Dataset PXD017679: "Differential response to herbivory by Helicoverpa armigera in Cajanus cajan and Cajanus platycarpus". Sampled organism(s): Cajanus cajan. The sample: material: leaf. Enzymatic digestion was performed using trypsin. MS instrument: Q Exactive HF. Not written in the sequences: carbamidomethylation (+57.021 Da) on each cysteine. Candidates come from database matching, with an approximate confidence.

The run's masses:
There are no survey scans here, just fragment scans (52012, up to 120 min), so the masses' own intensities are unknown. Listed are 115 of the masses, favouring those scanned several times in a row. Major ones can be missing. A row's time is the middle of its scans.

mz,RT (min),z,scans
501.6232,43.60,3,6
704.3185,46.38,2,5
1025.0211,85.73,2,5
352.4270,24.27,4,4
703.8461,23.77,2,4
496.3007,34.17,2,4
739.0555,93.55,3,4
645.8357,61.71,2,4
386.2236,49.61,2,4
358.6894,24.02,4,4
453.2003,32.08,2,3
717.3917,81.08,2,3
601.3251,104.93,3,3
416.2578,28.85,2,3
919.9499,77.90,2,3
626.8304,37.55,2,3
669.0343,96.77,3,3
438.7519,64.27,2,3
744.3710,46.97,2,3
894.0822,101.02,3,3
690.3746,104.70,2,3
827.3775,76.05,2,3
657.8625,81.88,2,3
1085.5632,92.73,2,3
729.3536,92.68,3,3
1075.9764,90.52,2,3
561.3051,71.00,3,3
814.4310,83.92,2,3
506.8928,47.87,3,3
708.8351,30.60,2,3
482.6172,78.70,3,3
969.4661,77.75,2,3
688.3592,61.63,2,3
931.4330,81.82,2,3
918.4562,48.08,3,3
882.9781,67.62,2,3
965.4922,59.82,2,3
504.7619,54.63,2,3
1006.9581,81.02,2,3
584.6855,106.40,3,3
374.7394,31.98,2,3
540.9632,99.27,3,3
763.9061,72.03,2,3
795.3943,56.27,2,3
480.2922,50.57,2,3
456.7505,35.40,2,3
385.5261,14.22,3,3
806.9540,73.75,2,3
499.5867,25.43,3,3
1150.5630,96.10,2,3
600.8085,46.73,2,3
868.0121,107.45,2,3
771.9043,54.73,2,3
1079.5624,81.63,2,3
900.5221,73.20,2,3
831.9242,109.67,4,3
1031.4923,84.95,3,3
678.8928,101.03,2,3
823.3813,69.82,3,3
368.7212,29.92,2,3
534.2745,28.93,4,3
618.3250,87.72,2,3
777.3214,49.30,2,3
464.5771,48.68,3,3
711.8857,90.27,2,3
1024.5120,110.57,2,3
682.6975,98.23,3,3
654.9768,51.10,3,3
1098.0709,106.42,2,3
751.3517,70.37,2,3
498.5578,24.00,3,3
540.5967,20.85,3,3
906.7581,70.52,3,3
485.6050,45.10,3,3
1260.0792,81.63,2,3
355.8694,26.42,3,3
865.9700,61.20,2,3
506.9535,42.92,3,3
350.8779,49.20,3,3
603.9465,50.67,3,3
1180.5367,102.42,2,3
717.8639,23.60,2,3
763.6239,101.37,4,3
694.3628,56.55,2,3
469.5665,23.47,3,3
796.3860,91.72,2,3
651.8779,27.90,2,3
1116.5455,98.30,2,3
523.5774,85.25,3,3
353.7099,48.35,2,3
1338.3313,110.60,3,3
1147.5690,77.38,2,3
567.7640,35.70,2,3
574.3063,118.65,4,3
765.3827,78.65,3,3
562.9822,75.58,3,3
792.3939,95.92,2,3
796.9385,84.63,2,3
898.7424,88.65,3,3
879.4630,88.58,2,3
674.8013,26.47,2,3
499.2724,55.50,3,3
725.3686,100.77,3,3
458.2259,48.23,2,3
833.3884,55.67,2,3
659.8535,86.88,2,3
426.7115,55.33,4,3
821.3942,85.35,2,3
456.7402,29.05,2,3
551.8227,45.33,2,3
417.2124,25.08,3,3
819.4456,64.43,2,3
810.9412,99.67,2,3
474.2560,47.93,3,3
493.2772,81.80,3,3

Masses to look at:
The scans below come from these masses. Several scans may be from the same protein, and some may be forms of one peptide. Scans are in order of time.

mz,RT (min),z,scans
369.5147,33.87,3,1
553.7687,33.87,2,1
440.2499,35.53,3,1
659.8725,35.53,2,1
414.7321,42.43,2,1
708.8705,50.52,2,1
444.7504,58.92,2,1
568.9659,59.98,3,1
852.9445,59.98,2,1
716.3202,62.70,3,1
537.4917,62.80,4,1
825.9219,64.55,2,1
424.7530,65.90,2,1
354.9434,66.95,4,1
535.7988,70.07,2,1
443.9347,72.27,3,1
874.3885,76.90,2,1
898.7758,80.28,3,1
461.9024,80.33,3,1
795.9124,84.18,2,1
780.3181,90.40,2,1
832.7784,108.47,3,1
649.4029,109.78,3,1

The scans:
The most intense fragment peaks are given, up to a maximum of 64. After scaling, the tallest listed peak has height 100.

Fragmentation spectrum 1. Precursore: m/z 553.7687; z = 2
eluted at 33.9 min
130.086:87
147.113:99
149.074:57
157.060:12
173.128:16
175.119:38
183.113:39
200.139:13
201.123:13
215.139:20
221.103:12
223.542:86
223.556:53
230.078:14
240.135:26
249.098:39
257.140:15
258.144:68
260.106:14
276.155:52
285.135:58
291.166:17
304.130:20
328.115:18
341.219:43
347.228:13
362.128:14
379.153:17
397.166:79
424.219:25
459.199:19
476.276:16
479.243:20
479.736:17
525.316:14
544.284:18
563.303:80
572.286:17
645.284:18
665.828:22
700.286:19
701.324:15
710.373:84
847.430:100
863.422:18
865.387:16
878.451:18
Top candidate: MQHFSSIEK, probability 99%
Source protein: Protein phosphatase methylesterase 1 (KK1_025411, A0A151SD42)
Fragment assignments:
mz,ion
130.086,y1-NH3
147.113,y1
173.128,internal-SI-CO
183.113,internal-SI-H2O
201.123,internal-SI
257.140,internal-HF-CO
258.144,y2-H2O
260.106,b2
276.155,y2
285.135,internal-HF
379.153,b3-H2O
397.166,b3
424.219,y7++
459.199,internal-HFSS
476.276,y4
479.243,y8-H2O++
479.736,y8-NH3++
563.303,y5
700.286,b6-H2O
710.373,y6
847.430,y7

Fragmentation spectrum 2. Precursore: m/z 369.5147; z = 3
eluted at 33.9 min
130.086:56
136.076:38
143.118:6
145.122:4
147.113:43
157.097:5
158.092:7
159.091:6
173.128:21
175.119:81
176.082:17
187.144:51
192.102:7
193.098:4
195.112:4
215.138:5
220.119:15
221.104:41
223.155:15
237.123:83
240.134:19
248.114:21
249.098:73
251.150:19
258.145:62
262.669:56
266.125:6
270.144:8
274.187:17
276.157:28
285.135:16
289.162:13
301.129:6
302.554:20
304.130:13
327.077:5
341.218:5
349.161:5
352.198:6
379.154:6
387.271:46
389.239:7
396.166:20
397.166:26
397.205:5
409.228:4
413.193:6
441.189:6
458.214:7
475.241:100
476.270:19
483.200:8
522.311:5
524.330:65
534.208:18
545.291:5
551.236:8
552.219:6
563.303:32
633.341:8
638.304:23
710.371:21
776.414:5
The same neutral mass as scan 1, at another charge and at about the same time. The peaks in common include scan 1's b3, y1, y2, y4, y5 and y6.
Top candidate: MQHFSSIEK, probability 99%
Source protein: Protein phosphatase methylesterase 1 (KK1_025411, A0A151SD42)
Fragment assignments:
mz,ion
130.086,y1-NH3
147.113,y1
258.145,y2-H2O
276.157,y2
379.154,b3-H2O
389.239,y3
397.166,b3
413.193,internal-QHF
476.270,y4
545.291,y5-H2O
563.303,y5
710.371,y6

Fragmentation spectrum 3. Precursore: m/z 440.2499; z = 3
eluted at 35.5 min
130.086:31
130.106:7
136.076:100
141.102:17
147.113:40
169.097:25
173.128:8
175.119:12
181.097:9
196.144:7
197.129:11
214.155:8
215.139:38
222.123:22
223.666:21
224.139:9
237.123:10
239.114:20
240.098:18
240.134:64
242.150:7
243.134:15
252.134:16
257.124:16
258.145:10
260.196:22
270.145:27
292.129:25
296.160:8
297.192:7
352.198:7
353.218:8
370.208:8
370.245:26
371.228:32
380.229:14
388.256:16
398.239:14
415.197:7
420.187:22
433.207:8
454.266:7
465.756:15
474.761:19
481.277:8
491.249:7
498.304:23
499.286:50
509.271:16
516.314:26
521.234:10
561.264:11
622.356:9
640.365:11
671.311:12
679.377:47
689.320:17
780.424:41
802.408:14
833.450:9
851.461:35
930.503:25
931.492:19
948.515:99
Top candidate: LEKPATYQQIK, probability 99%
Source protein: Glyceraldehyde-3-phosphate dehydrogenase (KK1_002808, A0A151SP57)
Fragment assignments:
mz,ion
130.086,y1-NH3
136.076,immonium Y
141.102,internal-PA-CO
147.113,y1
169.097,internal-PA
214.155,internal-QI-CO
215.139,a2
240.134,internal-EK-H2O
242.150,internal-QI
243.134,b2
252.134,internal-PAT-H2O
257.124,internal-QQ
258.145,internal-EK
260.196,y2
270.145,internal-PAT
292.129,internal-YQ
297.192,internal-KPA
353.218,b3-H2O
370.208,internal-QQI
370.245,y3-H2O
371.228,b3
388.256,y3
398.239,internal-KPAT
420.187,internal-YQQ
433.207,internal-PATY
465.756,y8-H2O++
474.761,y8++
498.304,y4-H2O
499.286,y4-NH3
516.314,y4
521.234,internal-TYQQ
561.264,internal-PATYQ
622.356,b6-H2O
640.365,b6
679.377,y5
689.320,internal-PATYQQ
780.424,y6
833.450,y7-H2O
851.461,y7
930.503,y8-H2O
931.492,b8
948.515,y8

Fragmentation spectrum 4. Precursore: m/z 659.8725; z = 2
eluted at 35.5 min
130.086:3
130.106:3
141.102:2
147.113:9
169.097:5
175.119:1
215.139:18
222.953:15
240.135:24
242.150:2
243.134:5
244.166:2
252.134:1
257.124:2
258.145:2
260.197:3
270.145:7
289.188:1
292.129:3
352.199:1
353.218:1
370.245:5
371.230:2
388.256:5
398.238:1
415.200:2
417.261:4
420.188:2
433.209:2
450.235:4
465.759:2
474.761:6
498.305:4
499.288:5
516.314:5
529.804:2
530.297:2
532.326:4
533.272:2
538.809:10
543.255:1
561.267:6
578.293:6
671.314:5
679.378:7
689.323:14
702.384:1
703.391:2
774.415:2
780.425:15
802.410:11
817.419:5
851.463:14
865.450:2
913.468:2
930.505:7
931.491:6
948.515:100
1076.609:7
Same neutral mass as scan 3, in a different charge state and at about the same time. Recurring here: that scan's y2, y3, y4, y5, y6, y7, y8 and y8++.
Top candidate: LEKPATYQQIK, probability 99%
Source protein: Glyceraldehyde-3-phosphate dehydrogenase (KK1_002808, A0A151SP57)
Fragment assignments:
mz,ion
130.086,y1-NH3
141.102,internal-PA-CO
147.113,y1
169.097,internal-PA
215.139,a2
240.135,internal-EK-H2O
242.150,internal-QI
243.134,b2
252.134,internal-PAT-H2O
257.124,internal-QQ
258.145,internal-EK
260.197,y2
270.145,internal-PAT
292.129,internal-YQ
353.218,b3-H2O
370.245,y3-H2O
371.230,b3
388.256,y3
398.238,internal-KPAT
420.188,internal-YQQ
433.209,internal-PATY
465.759,y8-H2O++
474.761,y8++
498.305,y4-H2O
499.288,y4-NH3
516.314,y4
529.804,y9-H2O++
530.297,y9-NH3++
533.272,internal-YQQI
538.809,y9++
561.267,internal-PATYQ
679.378,y5
689.323,internal-PATYQQ
780.425,y6
851.463,y7
930.505,y8-H2O
931.491,b8
948.515,y8
1076.609,y9

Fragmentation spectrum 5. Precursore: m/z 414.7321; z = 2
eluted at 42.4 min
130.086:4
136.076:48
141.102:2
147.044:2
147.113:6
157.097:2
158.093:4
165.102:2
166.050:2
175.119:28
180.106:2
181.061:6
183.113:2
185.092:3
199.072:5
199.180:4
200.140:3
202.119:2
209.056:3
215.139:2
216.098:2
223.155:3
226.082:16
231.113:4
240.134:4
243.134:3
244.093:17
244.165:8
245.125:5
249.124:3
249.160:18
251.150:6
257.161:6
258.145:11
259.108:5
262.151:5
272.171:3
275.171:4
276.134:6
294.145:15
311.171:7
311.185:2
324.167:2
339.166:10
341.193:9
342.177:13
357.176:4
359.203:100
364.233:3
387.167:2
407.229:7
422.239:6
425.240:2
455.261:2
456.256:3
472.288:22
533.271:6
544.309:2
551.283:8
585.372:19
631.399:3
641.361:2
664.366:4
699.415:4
Top candidate: ENLIPSR, probability 99%
Source protein: NADH-quinone oxidoreductase subunit D domain-containing protein (KK1_010707, A0A151TWP9)
Fragment assignments:
mz,ion
157.097,internal-PS-CO
158.093,y1-NH3
175.119,y1
185.092,internal-PS
216.098,a2
226.082,b2-H2O
244.093,b2
245.125,y2-NH3
262.151,y2
339.166,b3-H2O
341.193,y3-H2O
342.177,y3-NH3
357.176,b3
359.203,y3
455.261,y4-NH3
472.288,y4
585.372,y5
699.415,y6

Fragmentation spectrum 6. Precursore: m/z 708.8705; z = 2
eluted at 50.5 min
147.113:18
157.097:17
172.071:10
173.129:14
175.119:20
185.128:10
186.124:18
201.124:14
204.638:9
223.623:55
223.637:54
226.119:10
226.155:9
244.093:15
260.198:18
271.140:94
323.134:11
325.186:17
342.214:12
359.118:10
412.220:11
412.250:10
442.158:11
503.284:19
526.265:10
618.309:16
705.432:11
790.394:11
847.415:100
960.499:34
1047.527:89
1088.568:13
Top candidate: VGNVSLGATDQDIK, probability 99%
Source protein: Protein vip1 (KK1_039234, A0A151RAQ5)
Fragment assignments:
mz,ion
147.113,y1
157.097,b2
172.071,internal-GN
173.129,internal-SL-CO
201.124,internal-SL
244.093,internal-DQ
260.198,y2
271.140,b3
359.118,internal-DQD
503.284,y4
618.309,y5
790.394,y7
847.415,y8
960.499,y9
1047.527,y10

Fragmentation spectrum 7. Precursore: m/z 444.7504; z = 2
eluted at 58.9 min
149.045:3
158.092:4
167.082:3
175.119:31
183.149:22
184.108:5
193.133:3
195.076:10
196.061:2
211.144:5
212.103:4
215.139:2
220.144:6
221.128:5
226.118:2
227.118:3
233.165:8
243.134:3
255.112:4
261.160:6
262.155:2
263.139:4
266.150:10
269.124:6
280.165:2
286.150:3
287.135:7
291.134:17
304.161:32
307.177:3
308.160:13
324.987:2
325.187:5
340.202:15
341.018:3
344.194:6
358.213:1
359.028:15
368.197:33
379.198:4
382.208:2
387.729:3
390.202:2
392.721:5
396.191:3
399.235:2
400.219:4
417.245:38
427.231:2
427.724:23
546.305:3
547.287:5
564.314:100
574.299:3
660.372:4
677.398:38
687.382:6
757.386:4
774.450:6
Top candidate: NPIFLER, probability 99%
Source protein: NADH-quinone oxidoreductase subunit D domain-containing protein (KK1_010707, A0A151TWP9)
Fragment assignments:
mz,ion
158.092,y1-NH3
175.119,y1
183.149,internal-PI-CO
184.108,a2
195.076,b2-NH3
211.144,internal-PI
212.103,b2
215.139,internal-LE-CO
233.165,internal-IF-CO
243.134,internal-LE
261.160,internal-IF
286.150,y2-H2O
287.135,y2-NH3
304.161,y2
307.177,b3-H2O
308.160,b3-NH3
325.187,b3
358.213,internal-PIF
387.729,y6++
390.202,internal-FLE
399.235,y3-H2O
400.219,y3-NH3
417.245,y3
546.305,y4-H2O
547.287,y4-NH3
564.314,y4
660.372,y5-NH3
677.398,y5
774.450,y6

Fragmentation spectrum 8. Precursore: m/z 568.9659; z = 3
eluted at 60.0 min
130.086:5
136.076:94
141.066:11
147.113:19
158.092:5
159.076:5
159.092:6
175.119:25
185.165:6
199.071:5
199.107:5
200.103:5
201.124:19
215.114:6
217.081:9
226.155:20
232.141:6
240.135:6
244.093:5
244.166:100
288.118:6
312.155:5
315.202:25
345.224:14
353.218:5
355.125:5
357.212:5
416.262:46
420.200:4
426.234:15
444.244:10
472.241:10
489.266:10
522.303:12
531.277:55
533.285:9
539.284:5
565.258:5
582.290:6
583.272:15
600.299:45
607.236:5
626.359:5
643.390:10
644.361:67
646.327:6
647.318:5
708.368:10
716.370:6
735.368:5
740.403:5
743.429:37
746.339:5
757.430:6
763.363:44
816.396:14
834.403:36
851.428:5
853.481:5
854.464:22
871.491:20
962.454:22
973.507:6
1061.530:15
Top candidate: KVEDQYAQVLSEAPK, probability 99%
Source protein: Protein vip1 (KK1_039234, A0A151RAQ5)
Fragment assignments:
mz,ion
130.086,y1-NH3
136.076,immonium Y
147.113,y1
199.071,internal-SE-H2O
200.103,internal-AQ
201.124,internal-LS
217.081,internal-SE
226.155,y2-H2O
244.093,internal-DQ
244.166,y2
288.118,internal-SEA
315.202,y3
357.212,b3
426.234,y4-H2O
444.244,y4
472.241,b4
531.277,y5
582.290,b5-H2O
583.272,b5-NH3
600.299,b5
644.361,y6
735.368,a6
743.429,y7
746.339,b6-NH3
763.363,b6
816.396,b7-H2O
834.403,b7
853.481,y8-H2O
854.464,y8-NH3
871.491,y8
962.454,b8
1061.530,b9

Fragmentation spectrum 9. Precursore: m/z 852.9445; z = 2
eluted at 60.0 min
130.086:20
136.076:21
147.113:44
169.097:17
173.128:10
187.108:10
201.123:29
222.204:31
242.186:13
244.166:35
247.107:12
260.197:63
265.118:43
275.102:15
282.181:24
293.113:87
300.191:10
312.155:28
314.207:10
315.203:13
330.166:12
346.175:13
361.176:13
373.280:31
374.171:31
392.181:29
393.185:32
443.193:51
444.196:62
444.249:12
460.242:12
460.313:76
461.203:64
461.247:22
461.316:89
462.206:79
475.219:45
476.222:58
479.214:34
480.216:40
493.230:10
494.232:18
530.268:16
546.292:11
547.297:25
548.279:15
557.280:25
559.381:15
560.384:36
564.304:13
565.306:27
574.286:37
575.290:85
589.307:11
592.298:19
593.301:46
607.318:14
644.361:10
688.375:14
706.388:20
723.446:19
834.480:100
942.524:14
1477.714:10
The same neutral mass as scan 8, at another charge and at about the same time. Recurring here: that scan's y1, y2, y3, y4 and y6.
Top candidate: KVEDQYAQVLSEAPK, probability 90%
Source protein: Protein vip1 (KK1_039234, A0A151RAQ5)
Fragment assignments:
mz,ion
130.086,y1-NH3
136.076,immonium Y
147.113,y1
244.166,y2
315.203,y3
444.249,y4
644.361,y6
942.524,y9
1477.714,y13

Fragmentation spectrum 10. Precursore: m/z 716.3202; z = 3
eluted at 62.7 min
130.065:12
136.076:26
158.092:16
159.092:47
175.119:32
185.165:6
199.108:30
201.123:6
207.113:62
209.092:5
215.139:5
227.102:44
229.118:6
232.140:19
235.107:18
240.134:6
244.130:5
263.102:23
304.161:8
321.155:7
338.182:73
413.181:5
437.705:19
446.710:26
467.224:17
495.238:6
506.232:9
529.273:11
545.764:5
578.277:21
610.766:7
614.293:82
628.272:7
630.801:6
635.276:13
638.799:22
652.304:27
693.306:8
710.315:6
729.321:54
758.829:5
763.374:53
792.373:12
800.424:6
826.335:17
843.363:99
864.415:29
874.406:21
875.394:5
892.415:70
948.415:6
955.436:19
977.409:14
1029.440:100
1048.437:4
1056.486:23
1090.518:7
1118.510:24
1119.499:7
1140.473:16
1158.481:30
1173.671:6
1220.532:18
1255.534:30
Top candidate: SFDREKEPEWNDFEYR, probability 99%
Source protein: NADH-quinone oxidoreductase subunit D domain-containing protein (KK1_010707, A0A151TWP9)
Fragment assignments:
mz,ion
136.076,immonium Y
158.092,y1-NH3
159.092,immonium W
175.119,y1
199.108,internal-EP-CO
207.113,a2
209.092,internal-EP-H2O
227.102,internal-EP
235.107,b2
263.102,internal-FD
321.155,y2-NH3
338.182,y2
413.181,y6-H2O++
437.705,b7-H2O++
446.710,b7++
467.224,y3
495.238,b8++
506.232,b4
529.273,internal-DREK
614.293,y4
628.272,y9++
635.276,b5
710.315,precursor-H2O+++
729.321,y5
763.374,b6
826.335,y6-NH3
843.363,y6
864.415,a7
874.406,b7-H2O
875.394,b7-NH3
892.415,b7
948.415,y14-NH3++
1029.440,y7
1090.518,a9
1118.510,b9
1140.473,y8-H2O
1158.481,y8
1255.534,y9

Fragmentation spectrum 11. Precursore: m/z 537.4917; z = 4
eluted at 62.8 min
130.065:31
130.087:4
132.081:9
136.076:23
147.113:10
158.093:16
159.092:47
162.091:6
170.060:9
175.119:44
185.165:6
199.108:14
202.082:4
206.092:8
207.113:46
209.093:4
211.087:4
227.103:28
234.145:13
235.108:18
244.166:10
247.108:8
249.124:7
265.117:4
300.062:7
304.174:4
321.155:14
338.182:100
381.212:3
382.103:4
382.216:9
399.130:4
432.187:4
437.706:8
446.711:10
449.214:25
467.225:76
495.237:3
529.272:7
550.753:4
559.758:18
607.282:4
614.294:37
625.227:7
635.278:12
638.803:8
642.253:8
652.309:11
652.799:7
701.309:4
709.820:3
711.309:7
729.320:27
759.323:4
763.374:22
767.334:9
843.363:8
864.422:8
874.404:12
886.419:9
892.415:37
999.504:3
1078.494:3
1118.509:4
Same neutral mass as scan 10, at another charge and at about the same time. The peaks in common include scan 10's b8++, b9, y1, y2, y3, y4, y5 and y6.
Top candidate: SFDREKEPEWNDFEYR, probability 99%
Source protein: NADH-quinone oxidoreductase subunit D domain-containing protein (KK1_010707, A0A151TWP9)
Fragment assignments:
mz,ion
136.076,immonium Y
158.093,y1-NH3
159.092,immonium W
175.119,y1
199.108,internal-EP-CO
207.113,a2
209.093,internal-EP-H2O
227.103,internal-EP
235.108,b2
321.155,y2-NH3
338.182,y2
437.706,b7-H2O++
446.711,b7++
449.214,y3-H2O
467.225,y3
495.237,b8++
529.272,internal-DREK
550.753,b9-H2O++
559.758,b9++
607.282,a5
614.294,y4
635.278,b5
642.253,internal-PEWND
652.799,b10++
701.309,b11-NH3++
709.820,b11++
711.309,y5-H2O
729.320,y5
763.374,b6
767.334,b12++
843.363,y6
864.422,a7
874.404,b7-H2O
892.415,b7
1118.509,b9

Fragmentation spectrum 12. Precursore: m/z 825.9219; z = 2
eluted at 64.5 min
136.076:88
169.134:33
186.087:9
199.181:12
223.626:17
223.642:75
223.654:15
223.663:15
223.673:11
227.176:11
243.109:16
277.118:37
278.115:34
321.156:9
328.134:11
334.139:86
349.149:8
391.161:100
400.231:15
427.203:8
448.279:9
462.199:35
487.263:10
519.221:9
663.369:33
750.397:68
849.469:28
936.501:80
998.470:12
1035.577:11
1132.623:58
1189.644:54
Top candidate: unknown

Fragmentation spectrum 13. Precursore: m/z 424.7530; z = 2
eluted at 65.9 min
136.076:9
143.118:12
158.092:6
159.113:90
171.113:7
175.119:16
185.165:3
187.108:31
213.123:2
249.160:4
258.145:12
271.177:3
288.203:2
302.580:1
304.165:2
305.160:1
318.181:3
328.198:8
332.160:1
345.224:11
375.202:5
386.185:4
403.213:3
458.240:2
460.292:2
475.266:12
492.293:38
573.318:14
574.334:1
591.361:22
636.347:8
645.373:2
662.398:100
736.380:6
Top candidate: SVAVFGIR, probability 99%
Source protein: Glyceraldehyde-3-phosphate dehydrogenase (KK1_002808, A0A151SP57)
Fragment assignments:
mz,ion
143.118,internal-VA-CO
158.092,y1-NH3
159.113,a2
171.113,internal-VA
175.119,y1
187.108,b2
258.145,b3
271.177,y2-NH3
288.203,y2
304.165,internal-VFG
318.181,internal-AVF
328.198,y3-NH3
345.224,y3
375.202,internal-AVFG
475.266,y4-NH3
492.293,y4
574.334,y5-NH3
591.361,y5
645.373,y6-NH3
662.398,y6

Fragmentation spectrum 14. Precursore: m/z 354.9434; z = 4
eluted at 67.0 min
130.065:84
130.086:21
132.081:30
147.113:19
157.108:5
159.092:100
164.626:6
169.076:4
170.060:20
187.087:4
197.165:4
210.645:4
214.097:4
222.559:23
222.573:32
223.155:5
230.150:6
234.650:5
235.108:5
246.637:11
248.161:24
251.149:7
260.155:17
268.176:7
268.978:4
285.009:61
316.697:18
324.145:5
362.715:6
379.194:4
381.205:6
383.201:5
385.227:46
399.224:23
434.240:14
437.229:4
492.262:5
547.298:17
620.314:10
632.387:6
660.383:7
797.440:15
Top candidate: RKDFLHWWTK, probability 99%
Source protein: NADH:ubiquinone oxidoreductase-like 20kDa subunit domain-containing protein (KK1_009558, A0A151TTG9)
Fragment assignments:
mz,ion
130.086,y1-NH3
147.113,y1
159.092,immonium W
230.150,y2-H2O
248.161,y2
268.176,b2-NH3
379.194,y5++
383.201,b3-NH3
399.224,b6++
434.240,y3
437.229,internal-LHW
492.262,b7++
547.298,b4
620.314,y4
632.387,a5
660.383,b5
797.440,b6

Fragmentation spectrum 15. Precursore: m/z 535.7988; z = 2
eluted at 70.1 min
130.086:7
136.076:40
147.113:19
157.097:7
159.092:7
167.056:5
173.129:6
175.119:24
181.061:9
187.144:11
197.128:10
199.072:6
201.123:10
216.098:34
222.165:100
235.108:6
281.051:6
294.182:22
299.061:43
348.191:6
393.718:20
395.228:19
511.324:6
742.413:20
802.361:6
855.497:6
Top candidate: SQIAYITFK, probability 90%
Source protein: Protein vip1 (KK1_039234, A0A151RAQ5)
Fragment assignments:
mz,ion
130.086,y1-NH3
136.076,immonium Y
147.113,y1
199.072,b2-NH3
216.098,b2
294.182,y2
348.191,internal-IAY
395.228,y3
742.413,y6
855.497,y7

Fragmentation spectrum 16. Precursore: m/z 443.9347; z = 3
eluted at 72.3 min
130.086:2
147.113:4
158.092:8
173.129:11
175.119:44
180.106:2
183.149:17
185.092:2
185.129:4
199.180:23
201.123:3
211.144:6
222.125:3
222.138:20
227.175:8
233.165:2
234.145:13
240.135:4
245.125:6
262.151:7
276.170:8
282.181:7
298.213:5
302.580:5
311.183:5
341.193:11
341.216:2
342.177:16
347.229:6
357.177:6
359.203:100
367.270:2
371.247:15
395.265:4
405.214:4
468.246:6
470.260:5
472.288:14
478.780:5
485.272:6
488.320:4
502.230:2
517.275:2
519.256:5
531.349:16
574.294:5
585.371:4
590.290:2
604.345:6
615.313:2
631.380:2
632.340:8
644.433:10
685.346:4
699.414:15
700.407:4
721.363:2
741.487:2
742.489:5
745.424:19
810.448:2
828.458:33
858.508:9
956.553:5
Relative to scan 5, the neutral mass is about 501.33 Da heavier. Recurring here: that scan's y1, y2, y3, y4, y5 and y6. Shifted by that mass: scan 5's b2 to 745.424 (b6 here), b3 to 858.508 (b7 here).
Top candidate: LLFKENLIPSR, probability 99%
Source protein: NADH-quinone oxidoreductase subunit D domain-containing protein (KK1_010707, A0A151TWP9)
Fragment assignments:
mz,ion
158.092,y1-NH3
175.119,y1
180.106,y3++
183.149,internal-IP-CO
185.092,internal-PS
199.180,a2
211.144,internal-IP
227.175,b2
245.125,y2-NH3
262.151,y2
276.170,internal-FK
341.193,y3-H2O
341.216,internal-NLI
342.177,y3-NH3
357.177,internal-ENL
359.203,y3
405.214,internal-FKE
470.260,internal-ENLI
472.288,y4
478.780,y8++
485.272,internal-KENL
519.256,internal-FKEN
585.371,y5
631.380,b5
699.414,y6
745.424,b6
810.448,y7-H2O
828.458,y7
858.508,b7
956.553,y8

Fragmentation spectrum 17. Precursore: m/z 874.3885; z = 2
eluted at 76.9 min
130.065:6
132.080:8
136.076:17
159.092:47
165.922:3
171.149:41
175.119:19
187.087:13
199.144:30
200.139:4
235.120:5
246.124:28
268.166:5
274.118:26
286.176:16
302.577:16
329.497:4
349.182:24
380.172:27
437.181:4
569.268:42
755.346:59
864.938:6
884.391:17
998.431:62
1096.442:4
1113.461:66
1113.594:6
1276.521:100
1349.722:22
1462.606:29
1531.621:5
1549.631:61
Top candidate: VVSWYDNEWGYSSR, probability 99%
Source protein: Glyceraldehyde-3-phosphate dehydrogenase (KK1_002808, A0A151SP57)
Fragment assignments:
mz,ion
136.076,immonium Y
159.092,immonium W
171.149,a2
175.119,y1
199.144,b2
246.124,internal-SW-CO
268.166,b3-H2O
274.118,internal-SW
286.176,b3
349.182,y3
437.181,internal-SWY
569.268,y5
755.346,y6
884.391,y7
998.431,y8
1096.442,y9-NH3
1113.461,y9
1276.521,y10
1462.606,y11
1531.621,y12-H2O
1549.631,y12

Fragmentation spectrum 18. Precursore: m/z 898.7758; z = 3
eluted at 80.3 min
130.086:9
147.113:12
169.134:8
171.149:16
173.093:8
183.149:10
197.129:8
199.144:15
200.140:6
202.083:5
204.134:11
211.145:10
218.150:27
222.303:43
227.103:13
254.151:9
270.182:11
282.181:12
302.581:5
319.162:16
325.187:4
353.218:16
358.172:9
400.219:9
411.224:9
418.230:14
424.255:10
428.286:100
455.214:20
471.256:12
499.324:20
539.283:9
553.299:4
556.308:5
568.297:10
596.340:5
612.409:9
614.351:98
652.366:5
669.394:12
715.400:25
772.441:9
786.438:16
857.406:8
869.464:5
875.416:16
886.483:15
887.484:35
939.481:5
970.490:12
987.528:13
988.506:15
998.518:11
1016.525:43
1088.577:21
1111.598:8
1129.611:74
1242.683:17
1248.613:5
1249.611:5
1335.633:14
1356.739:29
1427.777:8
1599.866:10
Top candidate: EYKPELDIVSNASCTTNCLAPLAK, probability 99%
Source protein: Glyceraldehyde-3-phosphate dehydrogenase (KK1_002808, A0A151SP57)
Fragment assignments:
mz,ion
130.086,y1-NH3
147.113,y1
200.140,y2-H2O
218.150,y2
282.181,internal-LAP
353.218,internal-APLA
428.286,y4
455.214,internal-PELD
499.324,y5
568.297,internal-PELDI
612.409,y6
772.441,y7
857.406,b7-H2O
869.464,y8-NH3
875.416,b7
886.483,y8
970.490,b8-H2O
987.528,y9
988.506,b8
1088.577,y10
1248.613,y11
1249.611,y11 isotope
1335.633,y12

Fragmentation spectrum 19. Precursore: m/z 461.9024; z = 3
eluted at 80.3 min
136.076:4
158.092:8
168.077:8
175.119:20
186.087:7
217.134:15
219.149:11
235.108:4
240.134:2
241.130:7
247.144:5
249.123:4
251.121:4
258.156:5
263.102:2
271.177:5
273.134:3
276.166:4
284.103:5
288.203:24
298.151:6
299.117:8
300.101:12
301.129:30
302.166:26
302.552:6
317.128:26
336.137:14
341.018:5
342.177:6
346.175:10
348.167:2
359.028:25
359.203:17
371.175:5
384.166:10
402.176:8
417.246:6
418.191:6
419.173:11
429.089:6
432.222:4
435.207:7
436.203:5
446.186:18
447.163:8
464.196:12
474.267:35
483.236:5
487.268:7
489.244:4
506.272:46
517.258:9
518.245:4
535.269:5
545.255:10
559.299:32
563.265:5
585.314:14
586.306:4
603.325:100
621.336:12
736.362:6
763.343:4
Top candidate: none found

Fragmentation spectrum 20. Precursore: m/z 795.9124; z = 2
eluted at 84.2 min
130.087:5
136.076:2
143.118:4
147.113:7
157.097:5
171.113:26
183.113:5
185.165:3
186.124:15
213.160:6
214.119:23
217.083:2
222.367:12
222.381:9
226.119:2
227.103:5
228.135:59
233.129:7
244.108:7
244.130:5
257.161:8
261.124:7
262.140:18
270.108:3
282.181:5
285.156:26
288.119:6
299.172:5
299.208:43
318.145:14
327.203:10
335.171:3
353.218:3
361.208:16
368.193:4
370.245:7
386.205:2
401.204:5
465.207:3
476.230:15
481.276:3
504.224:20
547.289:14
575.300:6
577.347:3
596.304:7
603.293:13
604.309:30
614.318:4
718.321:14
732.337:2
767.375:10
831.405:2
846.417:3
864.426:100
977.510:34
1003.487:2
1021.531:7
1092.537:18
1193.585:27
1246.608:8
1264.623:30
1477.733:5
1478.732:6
Top candidate: IGGVATDLPYGWVDK, probability 99%
Source protein: NADH-quinone oxidoreductase subunit D domain-containing protein (KK1_010707, A0A151TWP9)
Fragment assignments:
mz,ion
130.087,y1-NH3
136.076,immonium Y
143.118,a2
147.113,y1
157.097,internal-GV
171.113,b2
214.119,internal-GGV
217.083,internal-TD
228.135,b3
233.129,internal-PY-CO
244.108,internal-GW
244.130,y2-H2O
261.124,internal-PY
262.140,y2
270.108,internal-ATD-H2O
285.156,internal-GGVA
288.119,internal-ATD
299.208,a4
318.145,internal-PYG
327.203,b4
361.208,y3
401.204,internal-ATDL
481.276,b6-H2O
504.224,internal-PYGW
547.289,y4
596.304,b7-H2O
603.293,internal-PYGWV
604.309,y5
614.318,b7
718.321,internal-PYGWVD
767.375,y6
846.417,y7-H2O
864.426,y7
977.510,y8
1092.537,y9
1193.585,y10
1246.608,y11-H2O
1264.623,y11
1477.733,y14
1478.732,y14 isotope

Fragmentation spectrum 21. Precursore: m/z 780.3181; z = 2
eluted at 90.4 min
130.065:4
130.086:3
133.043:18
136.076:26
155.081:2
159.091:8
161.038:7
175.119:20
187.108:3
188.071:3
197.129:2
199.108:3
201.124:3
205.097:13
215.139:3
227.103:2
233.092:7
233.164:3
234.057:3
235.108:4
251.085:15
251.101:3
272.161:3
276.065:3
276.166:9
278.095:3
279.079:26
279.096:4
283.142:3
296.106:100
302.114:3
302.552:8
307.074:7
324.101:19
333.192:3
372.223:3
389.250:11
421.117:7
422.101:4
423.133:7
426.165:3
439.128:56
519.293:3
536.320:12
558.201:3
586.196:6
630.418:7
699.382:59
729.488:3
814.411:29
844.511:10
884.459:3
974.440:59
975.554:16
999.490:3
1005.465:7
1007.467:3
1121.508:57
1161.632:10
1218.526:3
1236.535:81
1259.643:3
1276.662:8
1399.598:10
Top candidate: CYDFCDYFLTR, probability 99%
Source protein: NADH-quinone oxidoreductase subunit D domain-containing protein (KK1_010707, A0A151TWP9)
Fragment assignments:
mz,ion
133.043,a1
136.076,immonium Y
175.119,y1
197.129,internal-LT-H2O
215.139,internal-LT
251.101,internal-YD-CO
276.065,internal-CD
276.166,y2
279.096,internal-YD
296.106,a2
324.101,b2
372.223,y3-NH3
389.250,y3
421.117,b3-H2O
423.133,internal-DFC
426.165,internal-YDF
439.128,b3
519.293,y4-NH3
536.320,y4
558.201,a4
586.196,b4
699.382,y5
814.411,y6
974.440,y7
1121.508,y8
1218.526,y9-H2O
1236.535,y9
1399.598,y10

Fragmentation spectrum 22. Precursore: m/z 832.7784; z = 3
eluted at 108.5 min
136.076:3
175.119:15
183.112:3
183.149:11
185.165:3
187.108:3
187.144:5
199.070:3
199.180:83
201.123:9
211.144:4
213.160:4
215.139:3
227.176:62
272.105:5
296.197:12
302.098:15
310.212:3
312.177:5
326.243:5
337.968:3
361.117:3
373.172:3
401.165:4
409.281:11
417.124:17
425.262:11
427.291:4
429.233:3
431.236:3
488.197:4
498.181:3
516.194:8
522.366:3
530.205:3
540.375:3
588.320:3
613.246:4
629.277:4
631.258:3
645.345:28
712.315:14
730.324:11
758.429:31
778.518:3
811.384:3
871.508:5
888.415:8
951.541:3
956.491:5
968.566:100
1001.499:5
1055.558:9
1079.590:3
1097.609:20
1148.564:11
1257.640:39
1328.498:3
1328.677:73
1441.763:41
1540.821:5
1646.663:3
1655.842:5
Top candidate: LIVTLDGEDVIACEPILGYLHR, probability 99%
Source protein: NADH-quinone oxidoreductase subunit D domain-containing protein (KK1_010707, A0A151TWP9)
Fragment assignments:
mz,ion
136.076,immonium Y
175.119,y1
183.112,internal-VT-H2O
183.149,internal-PI-CO
185.165,internal-IV-CO
187.144,internal-TL-CO
199.180,a2
201.123,internal-VT
211.144,internal-PI
213.160,internal-IV
215.139,internal-TL
227.176,b2
302.098,internal-DGE
312.177,y2
326.243,b3
361.117,internal-ACE
401.165,internal-GEDV
409.281,b4-H2O
417.124,internal-DGED
425.262,y3
427.291,b4
429.233,internal-VTLD
522.366,b5-H2O
540.375,b5
588.320,y4
645.345,y5
758.429,y6
871.508,y7
951.541,y8-NH3
956.491,b9
968.566,y8
1055.558,b10
1079.590,y9-H2O
1097.609,y9
1257.640,y10
1328.677,y11
1441.763,y12
1540.821,y13
1655.842,y14

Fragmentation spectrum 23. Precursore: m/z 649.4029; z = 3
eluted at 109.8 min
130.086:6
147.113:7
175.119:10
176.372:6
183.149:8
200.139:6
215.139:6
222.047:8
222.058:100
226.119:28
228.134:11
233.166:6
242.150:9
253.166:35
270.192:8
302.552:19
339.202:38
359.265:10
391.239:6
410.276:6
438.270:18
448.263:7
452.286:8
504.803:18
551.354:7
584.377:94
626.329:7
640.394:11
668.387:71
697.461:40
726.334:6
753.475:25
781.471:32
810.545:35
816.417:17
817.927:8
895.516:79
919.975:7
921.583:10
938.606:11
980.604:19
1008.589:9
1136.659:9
Top candidate: IRPPGFINLQILPQLVK, probability 99%
Source protein: NADH-quinone oxidoreductase subunit D domain-containing protein (KK1_010707, A0A151TWP9)
Fragment assignments:
mz,ion
130.086,y1-NH3
147.113,y1
175.119,b3-H2O++
200.139,internal-IN-CO
226.119,internal-PQ
228.134,internal-IN
242.150,internal-LQ
253.166,b2-NH3
270.192,b2
339.202,internal-LPQ
359.265,y3
391.239,b7++
438.270,internal-PQLV
448.263,b8++
452.286,internal-QILP
504.803,b9++
584.377,y5
626.329,internal-PPGFIN
640.394,a6
668.387,b6
697.461,y6
753.475,a7
781.471,b7
810.545,y7
895.516,b8
921.583,y8-NH3
938.606,y8
1136.659,b10

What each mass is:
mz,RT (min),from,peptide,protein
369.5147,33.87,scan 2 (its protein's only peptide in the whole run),MQHFSSIEK,Protein phosphatase methylesterase 1 (A0A151SD42) (rests on one peptide)
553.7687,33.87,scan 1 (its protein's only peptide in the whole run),MQHFSSIEK,Protein phosphatase methylesterase 1 (A0A151SD42) (rests on one peptide)
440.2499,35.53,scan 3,LEKPATYQQIK,Glyceraldehyde-3-phosphate dehydrogenase (A0A151SP57)
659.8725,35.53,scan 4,LEKPATYQQIK,Glyceraldehyde-3-phosphate dehydrogenase (A0A151SP57)
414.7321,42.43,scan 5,ENLIPSR,NADH-quinone oxidoreductase subunit D domain-containing protein (A0A151TWP9)
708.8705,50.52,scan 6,VGNVSLGATDQDIK,Protein vip1 (A0A151RAQ5)
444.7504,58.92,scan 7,NPIFLER,NADH-quinone oxidoreductase subunit D domain-containing protein (A0A151TWP9)
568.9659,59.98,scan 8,KVEDQYAQVLSEAPK,Protein vip1 (A0A151RAQ5)
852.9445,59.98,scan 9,KVEDQYAQVLSEAPK,Protein vip1 (A0A151RAQ5)
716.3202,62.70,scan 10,SFDREKEPEWNDFEYR,NADH-quinone oxidoreductase subunit D domain-containing protein (A0A151TWP9)
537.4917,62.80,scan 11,SFDREKEPEWNDFEYR,NADH-quinone oxidoreductase subunit D domain-containing protein (A0A151TWP9)
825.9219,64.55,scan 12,unknown,-
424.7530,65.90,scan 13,SVAVFGIR,Glyceraldehyde-3-phosphate dehydrogenase (A0A151SP57)
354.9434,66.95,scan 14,RKDFLHWWTK,NADH:ubiquinone oxidoreductase-like 20kDa subunit domain-containing protein (A0A151TTG9)
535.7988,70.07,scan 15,SQIAYITFK,Protein vip1 (A0A151RAQ5)
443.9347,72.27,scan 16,LLFKENLIPSR,NADH-quinone oxidoreductase subunit D domain-containing protein (A0A151TWP9)
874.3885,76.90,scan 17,VVSWYDNEWGYSSR,Glyceraldehyde-3-phosphate dehydrogenase (A0A151SP57)
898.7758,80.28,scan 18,EYKPELDIVSNASCTTNCLAPLAK,Glyceraldehyde-3-phosphate dehydrogenase (A0A151SP57)
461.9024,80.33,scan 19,unknown,-
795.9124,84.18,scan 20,IGGVATDLPYGWVDK,NADH-quinone oxidoreductase subunit D domain-containing protein (A0A151TWP9)
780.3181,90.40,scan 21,CYDFCDYFLTR,NADH-quinone oxidoreductase subunit D domain-containing protein (A0A151TWP9)
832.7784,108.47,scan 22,LIVTLDGEDVIACEPILGYLHR,NADH-quinone oxidoreductase subunit D domain-containing protein (A0A151TWP9)
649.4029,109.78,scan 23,IRPPGFINLQILPQLVK,NADH-quinone oxidoreductase subunit D domain-containing protein (A0A151TWP9)

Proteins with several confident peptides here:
- Scans 3, 4, 13, 17 and 18: 4 peptides of Glyceraldehyde-3-phosphate dehydrogenase (KK1_002808, A0A151SP57). These scans cover residues 77-84, 143-166, 253-263 and 314-327 of its 339 residues.
- Scans 5, 7, 10, 11, 16, 20, 21, 22 and 23: 8 peptides of NADH-quinone oxidoreductase subunit D domain-containing protein (KK1_010707, A0A151TWP9). These scans cover residues 32-53, 164-189, 200-206, 298-313, 327-343 and 430-440 of its 536 residues.
- Scans 6, 8, 9 and 15: 3 peptides of Protein vip1 (KK1_039234, A0A151RAQ5). These scans cover residues 6-19, 40-48 and 242-256 of its 276 residues.